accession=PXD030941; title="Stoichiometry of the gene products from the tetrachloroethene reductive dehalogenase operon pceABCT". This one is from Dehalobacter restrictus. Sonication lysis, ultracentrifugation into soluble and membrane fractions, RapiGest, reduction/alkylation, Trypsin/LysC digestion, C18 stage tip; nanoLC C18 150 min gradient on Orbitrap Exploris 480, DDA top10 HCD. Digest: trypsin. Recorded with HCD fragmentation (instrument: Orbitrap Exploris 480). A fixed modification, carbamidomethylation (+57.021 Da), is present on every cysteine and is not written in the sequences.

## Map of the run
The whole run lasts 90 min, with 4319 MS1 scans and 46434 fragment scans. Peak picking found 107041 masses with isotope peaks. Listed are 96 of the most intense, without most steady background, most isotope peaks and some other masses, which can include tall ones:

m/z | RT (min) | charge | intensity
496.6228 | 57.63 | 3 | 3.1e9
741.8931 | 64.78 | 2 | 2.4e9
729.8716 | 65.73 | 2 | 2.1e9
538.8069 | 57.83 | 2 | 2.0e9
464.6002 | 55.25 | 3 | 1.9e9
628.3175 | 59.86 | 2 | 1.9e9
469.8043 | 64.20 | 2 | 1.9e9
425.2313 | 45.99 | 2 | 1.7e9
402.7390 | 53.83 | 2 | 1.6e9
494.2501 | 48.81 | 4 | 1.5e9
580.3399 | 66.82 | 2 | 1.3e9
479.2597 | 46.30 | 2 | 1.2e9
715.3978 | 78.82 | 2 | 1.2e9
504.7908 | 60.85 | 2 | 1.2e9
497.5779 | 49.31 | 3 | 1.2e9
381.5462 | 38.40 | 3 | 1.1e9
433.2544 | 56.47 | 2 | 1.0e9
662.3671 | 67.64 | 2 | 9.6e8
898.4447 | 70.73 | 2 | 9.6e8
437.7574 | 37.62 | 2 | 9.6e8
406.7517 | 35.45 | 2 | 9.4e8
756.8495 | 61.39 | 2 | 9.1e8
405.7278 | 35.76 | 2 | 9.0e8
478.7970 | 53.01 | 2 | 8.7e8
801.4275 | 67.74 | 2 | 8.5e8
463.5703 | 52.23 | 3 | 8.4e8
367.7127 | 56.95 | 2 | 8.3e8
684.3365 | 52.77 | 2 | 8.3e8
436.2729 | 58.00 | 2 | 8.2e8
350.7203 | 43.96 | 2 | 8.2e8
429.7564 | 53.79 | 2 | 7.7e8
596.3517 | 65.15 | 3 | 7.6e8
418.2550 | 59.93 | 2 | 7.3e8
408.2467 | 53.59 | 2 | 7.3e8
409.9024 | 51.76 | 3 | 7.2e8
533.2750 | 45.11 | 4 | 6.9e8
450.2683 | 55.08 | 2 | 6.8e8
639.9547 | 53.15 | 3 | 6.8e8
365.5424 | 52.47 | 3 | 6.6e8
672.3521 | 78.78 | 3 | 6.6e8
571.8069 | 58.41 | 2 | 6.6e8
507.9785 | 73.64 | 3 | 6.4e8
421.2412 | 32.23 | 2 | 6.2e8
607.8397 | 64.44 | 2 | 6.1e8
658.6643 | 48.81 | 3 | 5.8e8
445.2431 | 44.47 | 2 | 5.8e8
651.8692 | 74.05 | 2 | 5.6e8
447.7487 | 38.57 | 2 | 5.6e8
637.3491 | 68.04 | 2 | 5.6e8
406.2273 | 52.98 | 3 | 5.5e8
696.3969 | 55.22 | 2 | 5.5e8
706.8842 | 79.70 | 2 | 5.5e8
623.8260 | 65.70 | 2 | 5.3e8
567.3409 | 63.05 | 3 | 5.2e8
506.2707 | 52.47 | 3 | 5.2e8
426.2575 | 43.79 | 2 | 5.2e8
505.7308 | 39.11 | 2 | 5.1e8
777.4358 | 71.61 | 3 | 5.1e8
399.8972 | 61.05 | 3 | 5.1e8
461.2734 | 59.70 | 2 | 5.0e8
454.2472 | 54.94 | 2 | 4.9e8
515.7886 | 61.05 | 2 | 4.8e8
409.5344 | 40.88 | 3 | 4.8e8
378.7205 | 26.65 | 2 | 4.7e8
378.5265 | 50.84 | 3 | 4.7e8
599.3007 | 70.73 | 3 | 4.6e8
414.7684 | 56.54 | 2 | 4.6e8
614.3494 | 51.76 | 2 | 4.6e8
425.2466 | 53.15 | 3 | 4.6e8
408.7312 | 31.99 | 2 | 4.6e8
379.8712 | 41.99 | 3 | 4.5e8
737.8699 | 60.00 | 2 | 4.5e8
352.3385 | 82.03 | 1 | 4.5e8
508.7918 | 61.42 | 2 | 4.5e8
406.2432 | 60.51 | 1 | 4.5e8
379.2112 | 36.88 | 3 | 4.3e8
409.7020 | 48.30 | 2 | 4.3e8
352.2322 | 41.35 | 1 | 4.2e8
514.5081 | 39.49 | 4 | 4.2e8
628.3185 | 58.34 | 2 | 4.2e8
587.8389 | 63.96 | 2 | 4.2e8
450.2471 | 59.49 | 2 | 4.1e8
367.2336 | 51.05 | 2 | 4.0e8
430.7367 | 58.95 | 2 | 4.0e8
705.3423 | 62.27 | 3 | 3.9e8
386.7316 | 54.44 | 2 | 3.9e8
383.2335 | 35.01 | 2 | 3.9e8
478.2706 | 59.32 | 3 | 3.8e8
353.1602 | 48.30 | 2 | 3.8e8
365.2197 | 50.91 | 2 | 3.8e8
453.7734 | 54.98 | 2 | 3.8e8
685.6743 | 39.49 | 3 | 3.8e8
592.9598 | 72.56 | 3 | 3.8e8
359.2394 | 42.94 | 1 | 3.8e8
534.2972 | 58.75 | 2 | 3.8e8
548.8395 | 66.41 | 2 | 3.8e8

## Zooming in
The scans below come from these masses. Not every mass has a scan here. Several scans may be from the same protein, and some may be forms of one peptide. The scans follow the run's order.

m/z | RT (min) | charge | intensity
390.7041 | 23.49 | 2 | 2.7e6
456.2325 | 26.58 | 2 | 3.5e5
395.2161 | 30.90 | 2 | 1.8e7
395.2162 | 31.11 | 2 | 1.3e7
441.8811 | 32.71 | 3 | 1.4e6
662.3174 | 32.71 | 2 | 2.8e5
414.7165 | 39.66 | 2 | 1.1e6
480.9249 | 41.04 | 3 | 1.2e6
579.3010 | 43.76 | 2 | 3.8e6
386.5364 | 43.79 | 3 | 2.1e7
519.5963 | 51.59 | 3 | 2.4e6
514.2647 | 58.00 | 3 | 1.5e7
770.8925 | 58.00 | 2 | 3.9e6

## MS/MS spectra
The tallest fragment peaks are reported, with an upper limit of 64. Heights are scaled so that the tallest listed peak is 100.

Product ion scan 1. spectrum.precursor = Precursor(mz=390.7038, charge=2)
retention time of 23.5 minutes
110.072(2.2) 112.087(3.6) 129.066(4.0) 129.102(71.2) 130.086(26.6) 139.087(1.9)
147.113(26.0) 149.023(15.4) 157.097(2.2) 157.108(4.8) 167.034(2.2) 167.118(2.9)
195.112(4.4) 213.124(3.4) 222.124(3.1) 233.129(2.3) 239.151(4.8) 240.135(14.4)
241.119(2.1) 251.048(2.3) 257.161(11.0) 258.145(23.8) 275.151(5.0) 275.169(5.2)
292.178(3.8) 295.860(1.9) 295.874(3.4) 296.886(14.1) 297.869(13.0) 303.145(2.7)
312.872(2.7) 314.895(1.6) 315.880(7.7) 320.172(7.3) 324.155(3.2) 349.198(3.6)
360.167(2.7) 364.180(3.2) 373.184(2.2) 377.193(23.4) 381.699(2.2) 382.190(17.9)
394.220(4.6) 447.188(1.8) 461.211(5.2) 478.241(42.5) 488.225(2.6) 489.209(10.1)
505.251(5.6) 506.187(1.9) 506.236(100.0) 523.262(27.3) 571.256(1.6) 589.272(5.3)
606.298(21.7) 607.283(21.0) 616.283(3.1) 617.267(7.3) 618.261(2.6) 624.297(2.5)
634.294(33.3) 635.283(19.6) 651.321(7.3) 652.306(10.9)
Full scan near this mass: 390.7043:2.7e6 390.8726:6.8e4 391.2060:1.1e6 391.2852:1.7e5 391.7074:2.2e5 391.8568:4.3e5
Matched peaks: none made
Hits: no peptide assigned

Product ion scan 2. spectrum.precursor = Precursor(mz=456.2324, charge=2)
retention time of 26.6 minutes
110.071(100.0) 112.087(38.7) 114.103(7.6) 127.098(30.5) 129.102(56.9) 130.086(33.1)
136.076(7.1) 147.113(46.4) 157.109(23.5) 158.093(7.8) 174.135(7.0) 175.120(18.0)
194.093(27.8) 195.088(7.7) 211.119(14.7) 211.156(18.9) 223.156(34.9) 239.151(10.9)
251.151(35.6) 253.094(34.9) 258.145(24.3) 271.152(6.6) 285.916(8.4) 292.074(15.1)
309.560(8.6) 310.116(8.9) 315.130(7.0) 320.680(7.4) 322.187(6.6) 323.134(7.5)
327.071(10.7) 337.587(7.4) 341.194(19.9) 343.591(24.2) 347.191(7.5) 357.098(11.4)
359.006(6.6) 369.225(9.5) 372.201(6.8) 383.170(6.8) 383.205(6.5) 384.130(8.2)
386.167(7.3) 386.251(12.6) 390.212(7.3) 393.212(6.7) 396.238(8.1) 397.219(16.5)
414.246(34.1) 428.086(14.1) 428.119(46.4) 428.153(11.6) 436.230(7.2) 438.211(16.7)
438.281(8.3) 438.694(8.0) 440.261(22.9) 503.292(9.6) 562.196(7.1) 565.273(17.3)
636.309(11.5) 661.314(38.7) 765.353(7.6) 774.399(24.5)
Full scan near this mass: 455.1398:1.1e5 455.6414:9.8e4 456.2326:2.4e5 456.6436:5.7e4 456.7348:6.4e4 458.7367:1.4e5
Matched peaks: 110.071 [Imm-H], 129.102 [y1-H2O+], 147.113 [y1+], 661.314 [y6+], 251.151 [b2+], 223.156 [a2+], 130.086 [y1-NH3+], 774.399 [y7+], 258.145 [y2-H2O+], 565.273 [b5+], 636.309 [b6+], 765.353 [b7+], 347.191 [y3+], 386.167 [internal ANEA], 436.230 [b4+], 315.130 [internal ANE], 322.187 [b3+]
Hits:
1. HLANEAEK - confident, 99%
From: Rubrerythrin family protein (GQ588_08340, A0A857DJJ9)

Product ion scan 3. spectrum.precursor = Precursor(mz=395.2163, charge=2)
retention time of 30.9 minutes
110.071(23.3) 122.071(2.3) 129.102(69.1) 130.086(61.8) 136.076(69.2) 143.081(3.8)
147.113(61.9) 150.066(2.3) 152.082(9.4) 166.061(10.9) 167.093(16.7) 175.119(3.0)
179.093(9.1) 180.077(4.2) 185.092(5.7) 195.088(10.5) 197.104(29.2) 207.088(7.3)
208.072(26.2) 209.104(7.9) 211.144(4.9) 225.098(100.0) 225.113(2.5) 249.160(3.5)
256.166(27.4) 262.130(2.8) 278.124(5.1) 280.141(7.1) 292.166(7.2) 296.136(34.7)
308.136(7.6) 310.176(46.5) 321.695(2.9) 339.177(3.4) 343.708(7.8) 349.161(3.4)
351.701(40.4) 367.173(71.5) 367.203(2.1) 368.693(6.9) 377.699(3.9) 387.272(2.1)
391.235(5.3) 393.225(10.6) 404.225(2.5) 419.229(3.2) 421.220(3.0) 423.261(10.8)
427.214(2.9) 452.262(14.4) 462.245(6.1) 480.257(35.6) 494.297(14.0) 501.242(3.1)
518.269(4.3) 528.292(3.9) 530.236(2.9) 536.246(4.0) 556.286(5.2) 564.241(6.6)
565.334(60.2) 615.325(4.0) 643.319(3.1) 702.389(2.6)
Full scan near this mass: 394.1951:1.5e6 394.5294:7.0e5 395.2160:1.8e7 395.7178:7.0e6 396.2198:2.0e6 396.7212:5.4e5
Matched peaks: 225.098 [b2+], 367.173 [b4+], 136.076 [Imm-Y], 129.102 [y1-H2O+], 147.113 [y1+], 130.086 [y1-NH3+], 565.334 [y5+], 310.176 [y2+], 351.701 [y6++], 480.257 [b5+], 296.136 [b3+], 197.104 [a2+], 256.166 [internal AAL], 110.071 [Imm-H], 452.262 [a5+], 494.297 [y4+], 423.261 [y3+], 393.225 [internal HAAL], 209.104 [internal HA], 207.088 [b2-H2O+], 292.166 [y2-H2O+], 280.141 [internal HAA], 462.245 [b5-H2O+], 278.124 [b3-H2O+], 615.325 [a6+], 143.081 [internal AA], 349.161 [b4-H2O+], 339.177 [a4+], 419.229 [internal AALY], 643.319 [b6+], 702.389 [y6+]
Hits:
1. SHAALYK - confident, 99%
From: Rubrerythrin family protein (GQ588_08340, A0A857DJJ9)

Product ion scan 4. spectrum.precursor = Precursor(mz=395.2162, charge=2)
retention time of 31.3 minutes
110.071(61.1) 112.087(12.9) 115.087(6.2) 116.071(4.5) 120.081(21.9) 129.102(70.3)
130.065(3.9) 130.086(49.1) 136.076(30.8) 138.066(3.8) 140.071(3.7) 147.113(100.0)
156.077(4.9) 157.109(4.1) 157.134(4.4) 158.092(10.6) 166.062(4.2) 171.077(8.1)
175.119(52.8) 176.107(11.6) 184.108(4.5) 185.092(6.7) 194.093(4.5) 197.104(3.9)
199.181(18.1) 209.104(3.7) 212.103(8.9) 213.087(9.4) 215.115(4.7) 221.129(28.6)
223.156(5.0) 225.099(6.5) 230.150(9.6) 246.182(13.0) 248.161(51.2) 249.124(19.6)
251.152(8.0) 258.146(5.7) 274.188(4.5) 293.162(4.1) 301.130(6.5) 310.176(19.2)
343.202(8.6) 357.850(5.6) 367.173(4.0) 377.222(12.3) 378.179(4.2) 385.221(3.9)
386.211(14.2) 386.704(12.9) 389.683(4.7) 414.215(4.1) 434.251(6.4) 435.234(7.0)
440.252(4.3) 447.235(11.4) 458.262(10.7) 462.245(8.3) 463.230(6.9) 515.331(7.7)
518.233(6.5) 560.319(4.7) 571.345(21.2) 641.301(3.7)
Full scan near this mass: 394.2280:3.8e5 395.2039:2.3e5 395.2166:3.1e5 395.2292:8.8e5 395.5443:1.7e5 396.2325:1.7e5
Same precursor as scan 3 and at about the same time. Recurring here: that scan's b2+, b4+, y1+ and y2+.
Matched peaks: 147.113 [y1+], 129.102 [y1-H2O+], 110.071 [Imm-H], 130.086 [y1-NH3+], 136.076 [Imm-Y], 310.176 [y2+], 386.211 [parent-H2O++], 386.704 [parent-NH3++], 462.245 [b5-H2O+], 225.099 [b2+], 367.173 [b4+], 197.104 [a2+]
Hits:
1. SHAALYK - fairly confident, 90%
From: Rubrerythrin family protein (GQ588_08340, A0A857DJJ9)

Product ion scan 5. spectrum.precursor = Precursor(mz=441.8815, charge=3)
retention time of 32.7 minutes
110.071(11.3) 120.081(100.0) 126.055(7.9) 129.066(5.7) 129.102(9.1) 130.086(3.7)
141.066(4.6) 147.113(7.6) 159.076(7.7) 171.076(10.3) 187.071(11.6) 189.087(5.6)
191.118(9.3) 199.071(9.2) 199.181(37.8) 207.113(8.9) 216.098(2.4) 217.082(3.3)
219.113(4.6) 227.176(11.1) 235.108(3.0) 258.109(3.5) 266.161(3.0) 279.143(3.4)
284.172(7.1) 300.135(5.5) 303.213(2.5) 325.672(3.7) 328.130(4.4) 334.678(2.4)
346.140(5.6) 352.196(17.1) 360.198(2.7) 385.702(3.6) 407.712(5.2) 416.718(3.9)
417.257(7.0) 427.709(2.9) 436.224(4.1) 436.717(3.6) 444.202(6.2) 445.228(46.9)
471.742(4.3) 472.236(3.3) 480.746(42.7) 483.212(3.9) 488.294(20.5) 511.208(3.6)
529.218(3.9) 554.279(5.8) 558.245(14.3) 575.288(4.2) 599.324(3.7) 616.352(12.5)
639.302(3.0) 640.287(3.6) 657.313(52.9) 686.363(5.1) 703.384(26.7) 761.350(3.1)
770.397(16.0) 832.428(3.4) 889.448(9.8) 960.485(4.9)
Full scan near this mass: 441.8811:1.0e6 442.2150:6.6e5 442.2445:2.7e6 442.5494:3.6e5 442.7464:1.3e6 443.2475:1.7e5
Matched peaks: 120.081 [Imm-F], 445.228 [y8++], 480.746 [y9++], 703.384 [y6+], 488.294 [y4+], 352.196 [y6++], 616.352 [y5+], 187.071 [internal GE], 889.448 [y8+], 191.118 [internal FA-CO], 199.071 [b2-H2O+], 129.102 [y1-H2O+], 207.113 [internal SF-CO], 159.076 [internal GE-CO], 147.113 [y1+], 417.257 [y3+], 554.279 [y10++], 129.066 [internal AG], 346.140 [b3-H2O+], 189.087 [a2+], 407.712 [y7-H2O++], 686.363 [y6-NH3+], 960.485 [y9+], 219.113 [internal FA], 471.742 [y9-H2O++], 436.224 [y8-H2O++], 416.718 [y7++], 599.324 [y5-NH3+], 130.086 [y1-NH3+], 436.717 [y8-NH3++], 258.109 [internal AGE], 832.428 [y7+], 217.082 [b2+], 472.236 [y9-NH3++], 235.108 [internal SF], 303.213 [y2+], 216.098 [internal SQ]
Hits:
1. ESFAGESQANRK - confident, 99%
From: Rubrerythrin family protein (GQ588_08340, A0A857DJJ9)

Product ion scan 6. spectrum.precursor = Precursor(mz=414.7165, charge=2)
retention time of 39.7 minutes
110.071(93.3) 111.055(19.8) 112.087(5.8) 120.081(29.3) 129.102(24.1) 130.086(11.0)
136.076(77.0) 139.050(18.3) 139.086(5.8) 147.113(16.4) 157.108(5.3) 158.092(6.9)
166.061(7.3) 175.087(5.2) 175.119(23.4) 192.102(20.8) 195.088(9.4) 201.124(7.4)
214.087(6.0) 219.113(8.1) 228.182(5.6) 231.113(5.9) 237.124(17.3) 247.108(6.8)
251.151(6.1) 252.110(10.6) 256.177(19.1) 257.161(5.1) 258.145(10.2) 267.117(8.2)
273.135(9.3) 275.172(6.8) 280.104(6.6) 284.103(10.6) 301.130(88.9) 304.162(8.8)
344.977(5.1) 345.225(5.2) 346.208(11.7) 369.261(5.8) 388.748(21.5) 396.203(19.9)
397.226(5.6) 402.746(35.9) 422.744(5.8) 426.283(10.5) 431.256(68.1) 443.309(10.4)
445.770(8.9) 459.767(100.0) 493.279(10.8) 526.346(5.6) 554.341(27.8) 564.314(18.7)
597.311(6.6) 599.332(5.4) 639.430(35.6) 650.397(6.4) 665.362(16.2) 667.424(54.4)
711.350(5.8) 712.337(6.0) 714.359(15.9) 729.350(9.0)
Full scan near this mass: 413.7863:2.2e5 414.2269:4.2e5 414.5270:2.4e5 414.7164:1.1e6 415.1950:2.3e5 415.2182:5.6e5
Matched peaks: 136.076 [Imm-Y], 120.081 [Imm-F], 129.102 [y1-H2O+], 564.314 [y5+], 237.124 [a2+], 147.113 [y1+], 665.362 [y6+], 346.208 [y3+], 130.086 [y1-NH3+], 493.279 [y4+], 258.145 [y2-NH3+], 247.108 [b2-H2O+], 275.172 [y2+], 257.161 [y2-H2O+]
Hits:
1. YTAFAQK - confident, 99%
From: Rubrerythrin family protein (GQ588_08340, A0A857DJJ9)

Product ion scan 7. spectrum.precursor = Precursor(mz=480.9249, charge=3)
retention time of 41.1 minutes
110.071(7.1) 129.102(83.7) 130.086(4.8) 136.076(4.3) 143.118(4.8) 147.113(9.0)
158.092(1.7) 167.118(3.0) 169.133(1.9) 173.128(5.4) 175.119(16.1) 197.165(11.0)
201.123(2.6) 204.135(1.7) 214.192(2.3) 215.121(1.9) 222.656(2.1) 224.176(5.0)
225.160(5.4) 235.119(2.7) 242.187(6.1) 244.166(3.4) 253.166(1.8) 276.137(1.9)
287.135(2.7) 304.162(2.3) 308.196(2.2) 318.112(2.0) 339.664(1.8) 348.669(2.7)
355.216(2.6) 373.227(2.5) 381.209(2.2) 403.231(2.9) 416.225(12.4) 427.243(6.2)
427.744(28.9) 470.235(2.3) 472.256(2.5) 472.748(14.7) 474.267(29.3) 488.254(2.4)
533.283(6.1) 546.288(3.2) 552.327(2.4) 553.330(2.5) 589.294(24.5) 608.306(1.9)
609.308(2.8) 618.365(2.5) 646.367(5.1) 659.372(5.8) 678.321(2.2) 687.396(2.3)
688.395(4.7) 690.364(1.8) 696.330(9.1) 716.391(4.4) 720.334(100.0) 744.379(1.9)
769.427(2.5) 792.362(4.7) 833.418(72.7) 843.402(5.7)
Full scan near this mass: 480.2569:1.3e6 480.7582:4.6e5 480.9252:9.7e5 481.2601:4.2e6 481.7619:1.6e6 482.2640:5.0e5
Matched peaks: 129.102 [y1-H2O+], 696.330 [y6+], 147.113 [y1+], 110.071 [Imm-H], 533.283 [b6+], 646.367 [b7+], 130.086 [y1-NH3+], 235.119 [b2+], 348.669 [y6++], 470.235 [y4+], 678.321 [y6-H2O+], 339.664 [y6-H2O++], 204.135 [y2+]
Hits:
1. HPGAVAIVPEHEGK - fairly confident, 90%
From: NUDIX domain-containing protein (GQ588_07000, A0A857DHL8)
Probable co-eluting peptide: KLMDAVER (2+, m/z 481.26): 175.119 [y1+], 242.187 [b2+], 304.162 [y2+], 373.227 [b3+], 403.231 [y3+], 474.267 [y4+], 488.254 [b4+], 589.294 [y5+], 720.334 [y6+], 833.418 [y7+]

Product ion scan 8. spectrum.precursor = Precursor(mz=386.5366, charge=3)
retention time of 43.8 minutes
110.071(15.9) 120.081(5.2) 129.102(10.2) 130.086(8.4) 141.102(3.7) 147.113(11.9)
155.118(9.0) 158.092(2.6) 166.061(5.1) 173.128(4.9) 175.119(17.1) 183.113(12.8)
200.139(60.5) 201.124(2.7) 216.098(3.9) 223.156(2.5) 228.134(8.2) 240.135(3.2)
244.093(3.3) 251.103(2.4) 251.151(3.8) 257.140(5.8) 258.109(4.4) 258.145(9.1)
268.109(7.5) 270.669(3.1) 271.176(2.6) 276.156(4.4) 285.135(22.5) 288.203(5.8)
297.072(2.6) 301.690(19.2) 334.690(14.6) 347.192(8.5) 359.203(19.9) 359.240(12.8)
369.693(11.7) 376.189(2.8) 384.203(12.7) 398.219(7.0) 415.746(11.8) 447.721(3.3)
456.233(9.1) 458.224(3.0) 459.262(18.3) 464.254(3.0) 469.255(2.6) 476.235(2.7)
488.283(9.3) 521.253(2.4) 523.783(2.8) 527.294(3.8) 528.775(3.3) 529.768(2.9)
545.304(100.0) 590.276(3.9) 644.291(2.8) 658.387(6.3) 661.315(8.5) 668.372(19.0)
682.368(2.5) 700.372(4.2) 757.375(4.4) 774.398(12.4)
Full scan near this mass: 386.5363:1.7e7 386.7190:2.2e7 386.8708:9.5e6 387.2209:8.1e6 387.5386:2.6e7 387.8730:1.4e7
Against scan 2, this peptide measures about 246.14 Da heavier. The peaks in common include that scan's y1+, y3+, y6+ and y7+. Moved by the same mass: scan 2's b4+ to 682.368 (b6+ here).
Matched peaks: 110.071 [Imm-H], 384.203 [b3+], 774.398 [y7+], 147.113 [y1+], 129.102 [y1-H2O+], 258.145 [y2-H2O+], 456.233 [y8++], 661.315 [y6+], 347.192 [y3+], 130.086 [y1-NH3+], 398.219 [internal FHL], 120.081 [Imm-F], 757.375 [y7-NH3+], 276.156 [y2+], 590.276 [y5+], 447.721 [y8-NH3++], 458.224 [y4-H2O+], 529.768 [y9++], 644.291 [y6-NH3+], 476.235 [y4+], 469.255 [internal FHLA], 682.368 [b6+], 521.253 [y9-NH3++]
Hits:
1. VFHLANEAEK - confident, 99%
From: Rubrerythrin family protein (GQ588_08340, A0A857DJJ9)

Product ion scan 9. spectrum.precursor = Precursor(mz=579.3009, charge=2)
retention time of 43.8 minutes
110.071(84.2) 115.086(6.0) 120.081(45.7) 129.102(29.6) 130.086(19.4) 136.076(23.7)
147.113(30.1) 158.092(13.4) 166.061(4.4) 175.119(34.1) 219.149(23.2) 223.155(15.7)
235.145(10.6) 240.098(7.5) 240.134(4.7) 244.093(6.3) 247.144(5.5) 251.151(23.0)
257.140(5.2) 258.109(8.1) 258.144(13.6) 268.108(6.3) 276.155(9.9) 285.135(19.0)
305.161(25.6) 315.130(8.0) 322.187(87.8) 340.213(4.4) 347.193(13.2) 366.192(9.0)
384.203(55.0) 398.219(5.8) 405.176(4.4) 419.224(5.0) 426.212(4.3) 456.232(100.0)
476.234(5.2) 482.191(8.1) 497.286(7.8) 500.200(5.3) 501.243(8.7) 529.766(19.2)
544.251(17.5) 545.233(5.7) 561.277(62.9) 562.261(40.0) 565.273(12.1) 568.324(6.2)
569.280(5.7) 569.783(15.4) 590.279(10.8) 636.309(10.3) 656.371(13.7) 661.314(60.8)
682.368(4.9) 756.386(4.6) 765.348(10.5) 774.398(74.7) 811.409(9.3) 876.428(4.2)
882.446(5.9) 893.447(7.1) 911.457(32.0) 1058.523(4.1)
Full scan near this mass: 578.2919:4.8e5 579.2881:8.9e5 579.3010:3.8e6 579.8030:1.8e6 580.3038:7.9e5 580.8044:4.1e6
Same neutral mass as scan 8, in a different charge state and at about the same time. Shared peaks include that scan's y2+, y3+, y4+, y5+, y6+, y7+, y8++ and y9++.
Matched peaks: 456.232 [y8++], 322.187 [internal HLA], 110.071 [Imm-H], 774.398 [y7+], 661.314 [y6+], 384.203 [b3+], 120.081 [Imm-F], 911.457 [y8+], 147.113 [y1+], 129.102 [y1-H2O+], 219.149 [a2+], 251.151 [internal HL], 130.086 [y1-NH3+], 529.766 [y9++], 285.135 [internal FH], 223.155 [internal HL-CO], 258.144 [y2-H2O+], 347.193 [y3+], 590.279 [y5+], 276.155 [y2+], 811.409 [b7+], 366.192 [b3-H2O+], 315.130 [internal ANE], 497.286 [b4+], 893.447 [y8-H2O+], 244.093 [internal NE], 568.324 [b5+], 882.446 [b8+], 398.219 [internal FHL], 247.144 [b2+], 476.234 [y4+], 257.140 [internal FH-CO], 682.368 [b6+], 756.386 [y7-H2O+], 1058.523 [y9+]
Hits:
1. VFHLANEAEK - confident, 99%
From: Rubrerythrin family protein (GQ588_08340, A0A857DJJ9)

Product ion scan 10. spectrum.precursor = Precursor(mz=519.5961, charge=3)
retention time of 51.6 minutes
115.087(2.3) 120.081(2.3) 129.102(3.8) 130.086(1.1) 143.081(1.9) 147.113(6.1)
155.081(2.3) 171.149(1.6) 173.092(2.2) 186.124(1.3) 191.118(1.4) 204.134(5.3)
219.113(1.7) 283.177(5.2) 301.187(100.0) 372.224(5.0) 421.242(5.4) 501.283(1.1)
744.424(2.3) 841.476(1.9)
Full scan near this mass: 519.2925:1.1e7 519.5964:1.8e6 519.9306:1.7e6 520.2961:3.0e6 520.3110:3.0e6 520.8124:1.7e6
Matched peaks: 147.113 [y1+], 129.102 [y1-H2O+], 115.087 [a2+], 143.081 [b2+], 186.124 [a3+], 130.086 [y1-NH3+]
Hits:
1. AAAEAEALHALSQM[+15.9949]K - tentative, 60%
From: Rubrerythrin family protein (GQ588_08340, A0A857DJJ9), if the peptide is right

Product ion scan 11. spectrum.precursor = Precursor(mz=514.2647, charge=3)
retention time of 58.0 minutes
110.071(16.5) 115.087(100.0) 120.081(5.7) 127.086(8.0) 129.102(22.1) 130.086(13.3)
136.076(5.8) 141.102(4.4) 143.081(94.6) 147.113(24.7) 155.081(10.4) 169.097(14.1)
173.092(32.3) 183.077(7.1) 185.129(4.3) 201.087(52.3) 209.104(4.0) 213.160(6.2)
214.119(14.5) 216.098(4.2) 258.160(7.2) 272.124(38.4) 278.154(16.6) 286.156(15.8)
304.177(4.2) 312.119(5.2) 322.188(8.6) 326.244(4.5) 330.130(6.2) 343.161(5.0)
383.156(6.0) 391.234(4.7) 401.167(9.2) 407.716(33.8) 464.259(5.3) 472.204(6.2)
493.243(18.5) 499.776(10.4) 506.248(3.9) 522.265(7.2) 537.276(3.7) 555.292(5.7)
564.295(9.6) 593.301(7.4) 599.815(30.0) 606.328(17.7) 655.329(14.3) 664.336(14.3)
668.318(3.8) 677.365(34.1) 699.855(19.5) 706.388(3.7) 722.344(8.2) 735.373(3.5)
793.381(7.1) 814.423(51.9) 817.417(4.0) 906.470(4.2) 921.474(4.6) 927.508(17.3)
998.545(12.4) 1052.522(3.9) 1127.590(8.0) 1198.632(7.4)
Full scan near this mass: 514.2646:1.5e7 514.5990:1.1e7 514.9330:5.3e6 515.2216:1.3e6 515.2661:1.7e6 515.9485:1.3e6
Matched peaks: 115.087 [a2+], 143.081 [b2+], 201.087 [internal AE], 814.423 [y7+], 272.124 [internal AAE], 677.365 [y6+], 407.716 [y7++], 173.092 [internal AE-CO], 599.815 [y11++], 147.113 [y1+], 129.102 [y1-H2O+], 699.855 [y13++], 493.243 [y4+], 606.328 [y5+], 927.508 [y8+], 278.154 [y2+], 110.071 [Imm-H], 214.119 [b3+], 664.336 [y12++], 655.329 [y12-H2O++], 130.086 [y1-NH3+], 998.545 [y9+], 499.776 [y9++], 564.295 [y10++], 401.167 [internal AEAE], 322.188 [internal ALH], 1127.590 [y10+], 1198.632 [y11+], 183.077 [internal AE-H2O], 330.130 [internal EAE], 555.292 [y10-H2O++], 464.259 [y8++], 312.119 [internal EAE-H2O], 343.161 [b4+], 185.129 [internal AL], 216.098 [internal SQ], 209.104 [internal HA], 735.373 [y14++]
Hits:
1. AAAEAEALHALSQMK - confident, 99%
From: Rubrerythrin family protein (GQ588_08340, A0A857DJJ9)

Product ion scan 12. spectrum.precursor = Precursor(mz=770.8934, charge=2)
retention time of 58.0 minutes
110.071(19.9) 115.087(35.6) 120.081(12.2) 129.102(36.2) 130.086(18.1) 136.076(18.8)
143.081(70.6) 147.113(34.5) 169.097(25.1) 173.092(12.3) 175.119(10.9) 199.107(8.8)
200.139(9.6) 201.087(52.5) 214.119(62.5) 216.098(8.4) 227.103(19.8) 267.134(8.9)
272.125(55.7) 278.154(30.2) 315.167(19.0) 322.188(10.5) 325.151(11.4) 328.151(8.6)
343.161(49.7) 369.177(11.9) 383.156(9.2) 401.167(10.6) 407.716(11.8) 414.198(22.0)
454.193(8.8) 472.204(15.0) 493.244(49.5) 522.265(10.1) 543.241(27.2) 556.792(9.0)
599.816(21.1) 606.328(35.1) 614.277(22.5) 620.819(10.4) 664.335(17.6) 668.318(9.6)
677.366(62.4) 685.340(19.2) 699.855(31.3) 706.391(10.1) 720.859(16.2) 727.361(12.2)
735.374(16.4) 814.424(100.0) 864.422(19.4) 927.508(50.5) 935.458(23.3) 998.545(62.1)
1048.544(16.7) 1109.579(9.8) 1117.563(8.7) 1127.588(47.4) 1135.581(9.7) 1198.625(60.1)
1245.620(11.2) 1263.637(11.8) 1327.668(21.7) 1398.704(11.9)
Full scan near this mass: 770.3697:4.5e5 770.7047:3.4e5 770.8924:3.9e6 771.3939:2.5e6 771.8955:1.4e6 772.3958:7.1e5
Same neutral mass as scan 11, at another charge and at about the same time. The peaks in common include scan 11's y8+, y9+, y10+, y11+, y11++, y12++, y13++ and y14++.
Matched peaks: 814.424 [y7+], 143.081 [b2+], 214.119 [b3+], 677.366 [y6+], 998.545 [y9+], 1198.625 [y11+], 272.125 [internal AAE], 201.087 [internal AE], 927.508 [y8+], 343.161 [b4+], 493.244 [y4+], 1127.588 [y10+], 129.102 [y1-H2O+], 115.087 [a2+], 606.328 [y5+], 147.113 [y1+], 699.855 [y13++], 278.154 [y2+], 543.241 [b6+], 935.458 [b10+], 614.277 [b7+], 414.198 [b5+], 1327.668 [y12+], 599.816 [y11++], 110.071 [Imm-H], 864.422 [b9+], 315.167 [a4+], 130.086 [y1-NH3+], 664.335 [y12++], 1048.544 [b11+], 735.374 [y14++], 173.092 [internal AE-CO], 727.361 [b8+], 1398.704 [y13+], 407.716 [y7++], 1263.637 [b13+], 325.151 [b4-H2O+], 1245.620 [b13-H2O+], 401.167 [internal AEAE], 322.188 [internal ALH], 1109.579 [y10-H2O+], 1135.581 [b12+], 1117.563 [b12-H2O+], 216.098 [internal SQ]
Hits:
1. AAAEAEALHALSQMK - confident, 99%
From: Rubrerythrin family protein (GQ588_08340, A0A857DJJ9)

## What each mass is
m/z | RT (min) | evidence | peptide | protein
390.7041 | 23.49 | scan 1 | unassigned | -
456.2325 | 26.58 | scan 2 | HLANEAEK | Rubrerythrin family protein (A0A857DJJ9)
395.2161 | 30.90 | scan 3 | SHAALYK | Rubrerythrin family protein (A0A857DJJ9)
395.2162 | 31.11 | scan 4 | SHAALYK | Rubrerythrin family protein (A0A857DJJ9)
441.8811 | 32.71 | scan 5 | ESFAGESQANRK | Rubrerythrin family protein (A0A857DJJ9)
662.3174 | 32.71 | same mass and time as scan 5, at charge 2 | ESFAGESQANRK | Rubrerythrin family protein (A0A857DJJ9)
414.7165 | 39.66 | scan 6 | YTAFAQK | Rubrerythrin family protein (A0A857DJJ9)
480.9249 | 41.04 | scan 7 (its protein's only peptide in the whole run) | HPGAVAIVPEHEGK | NUDIX domain-containing protein (A0A857DHL8) (rests on one peptide)
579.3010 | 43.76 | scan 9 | VFHLANEAEK | Rubrerythrin family protein (A0A857DJJ9)
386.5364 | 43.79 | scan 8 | VFHLANEAEK | Rubrerythrin family protein (A0A857DJJ9)
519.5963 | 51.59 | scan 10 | AAAEAEALHALSQM[+15.9949]K (uncertain) | Rubrerythrin family protein (A0A857DJJ9), if the peptide is right
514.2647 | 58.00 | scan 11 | AAAEAEALHALSQMK | Rubrerythrin family protein (A0A857DJJ9)
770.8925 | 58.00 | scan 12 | AAAEAEALHALSQMK | Rubrerythrin family protein (A0A857DJJ9)

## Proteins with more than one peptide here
- Scans 2, 3, 4, 5, 6, 8, 9, 11 and 12: 6 peptides of Rubrerythrin family protein (GQ588_08340, A0A857DJJ9). These scans cover residues 9-27, 42-56 and 101-117 of its 161 residues. Scan 10 may belong here too.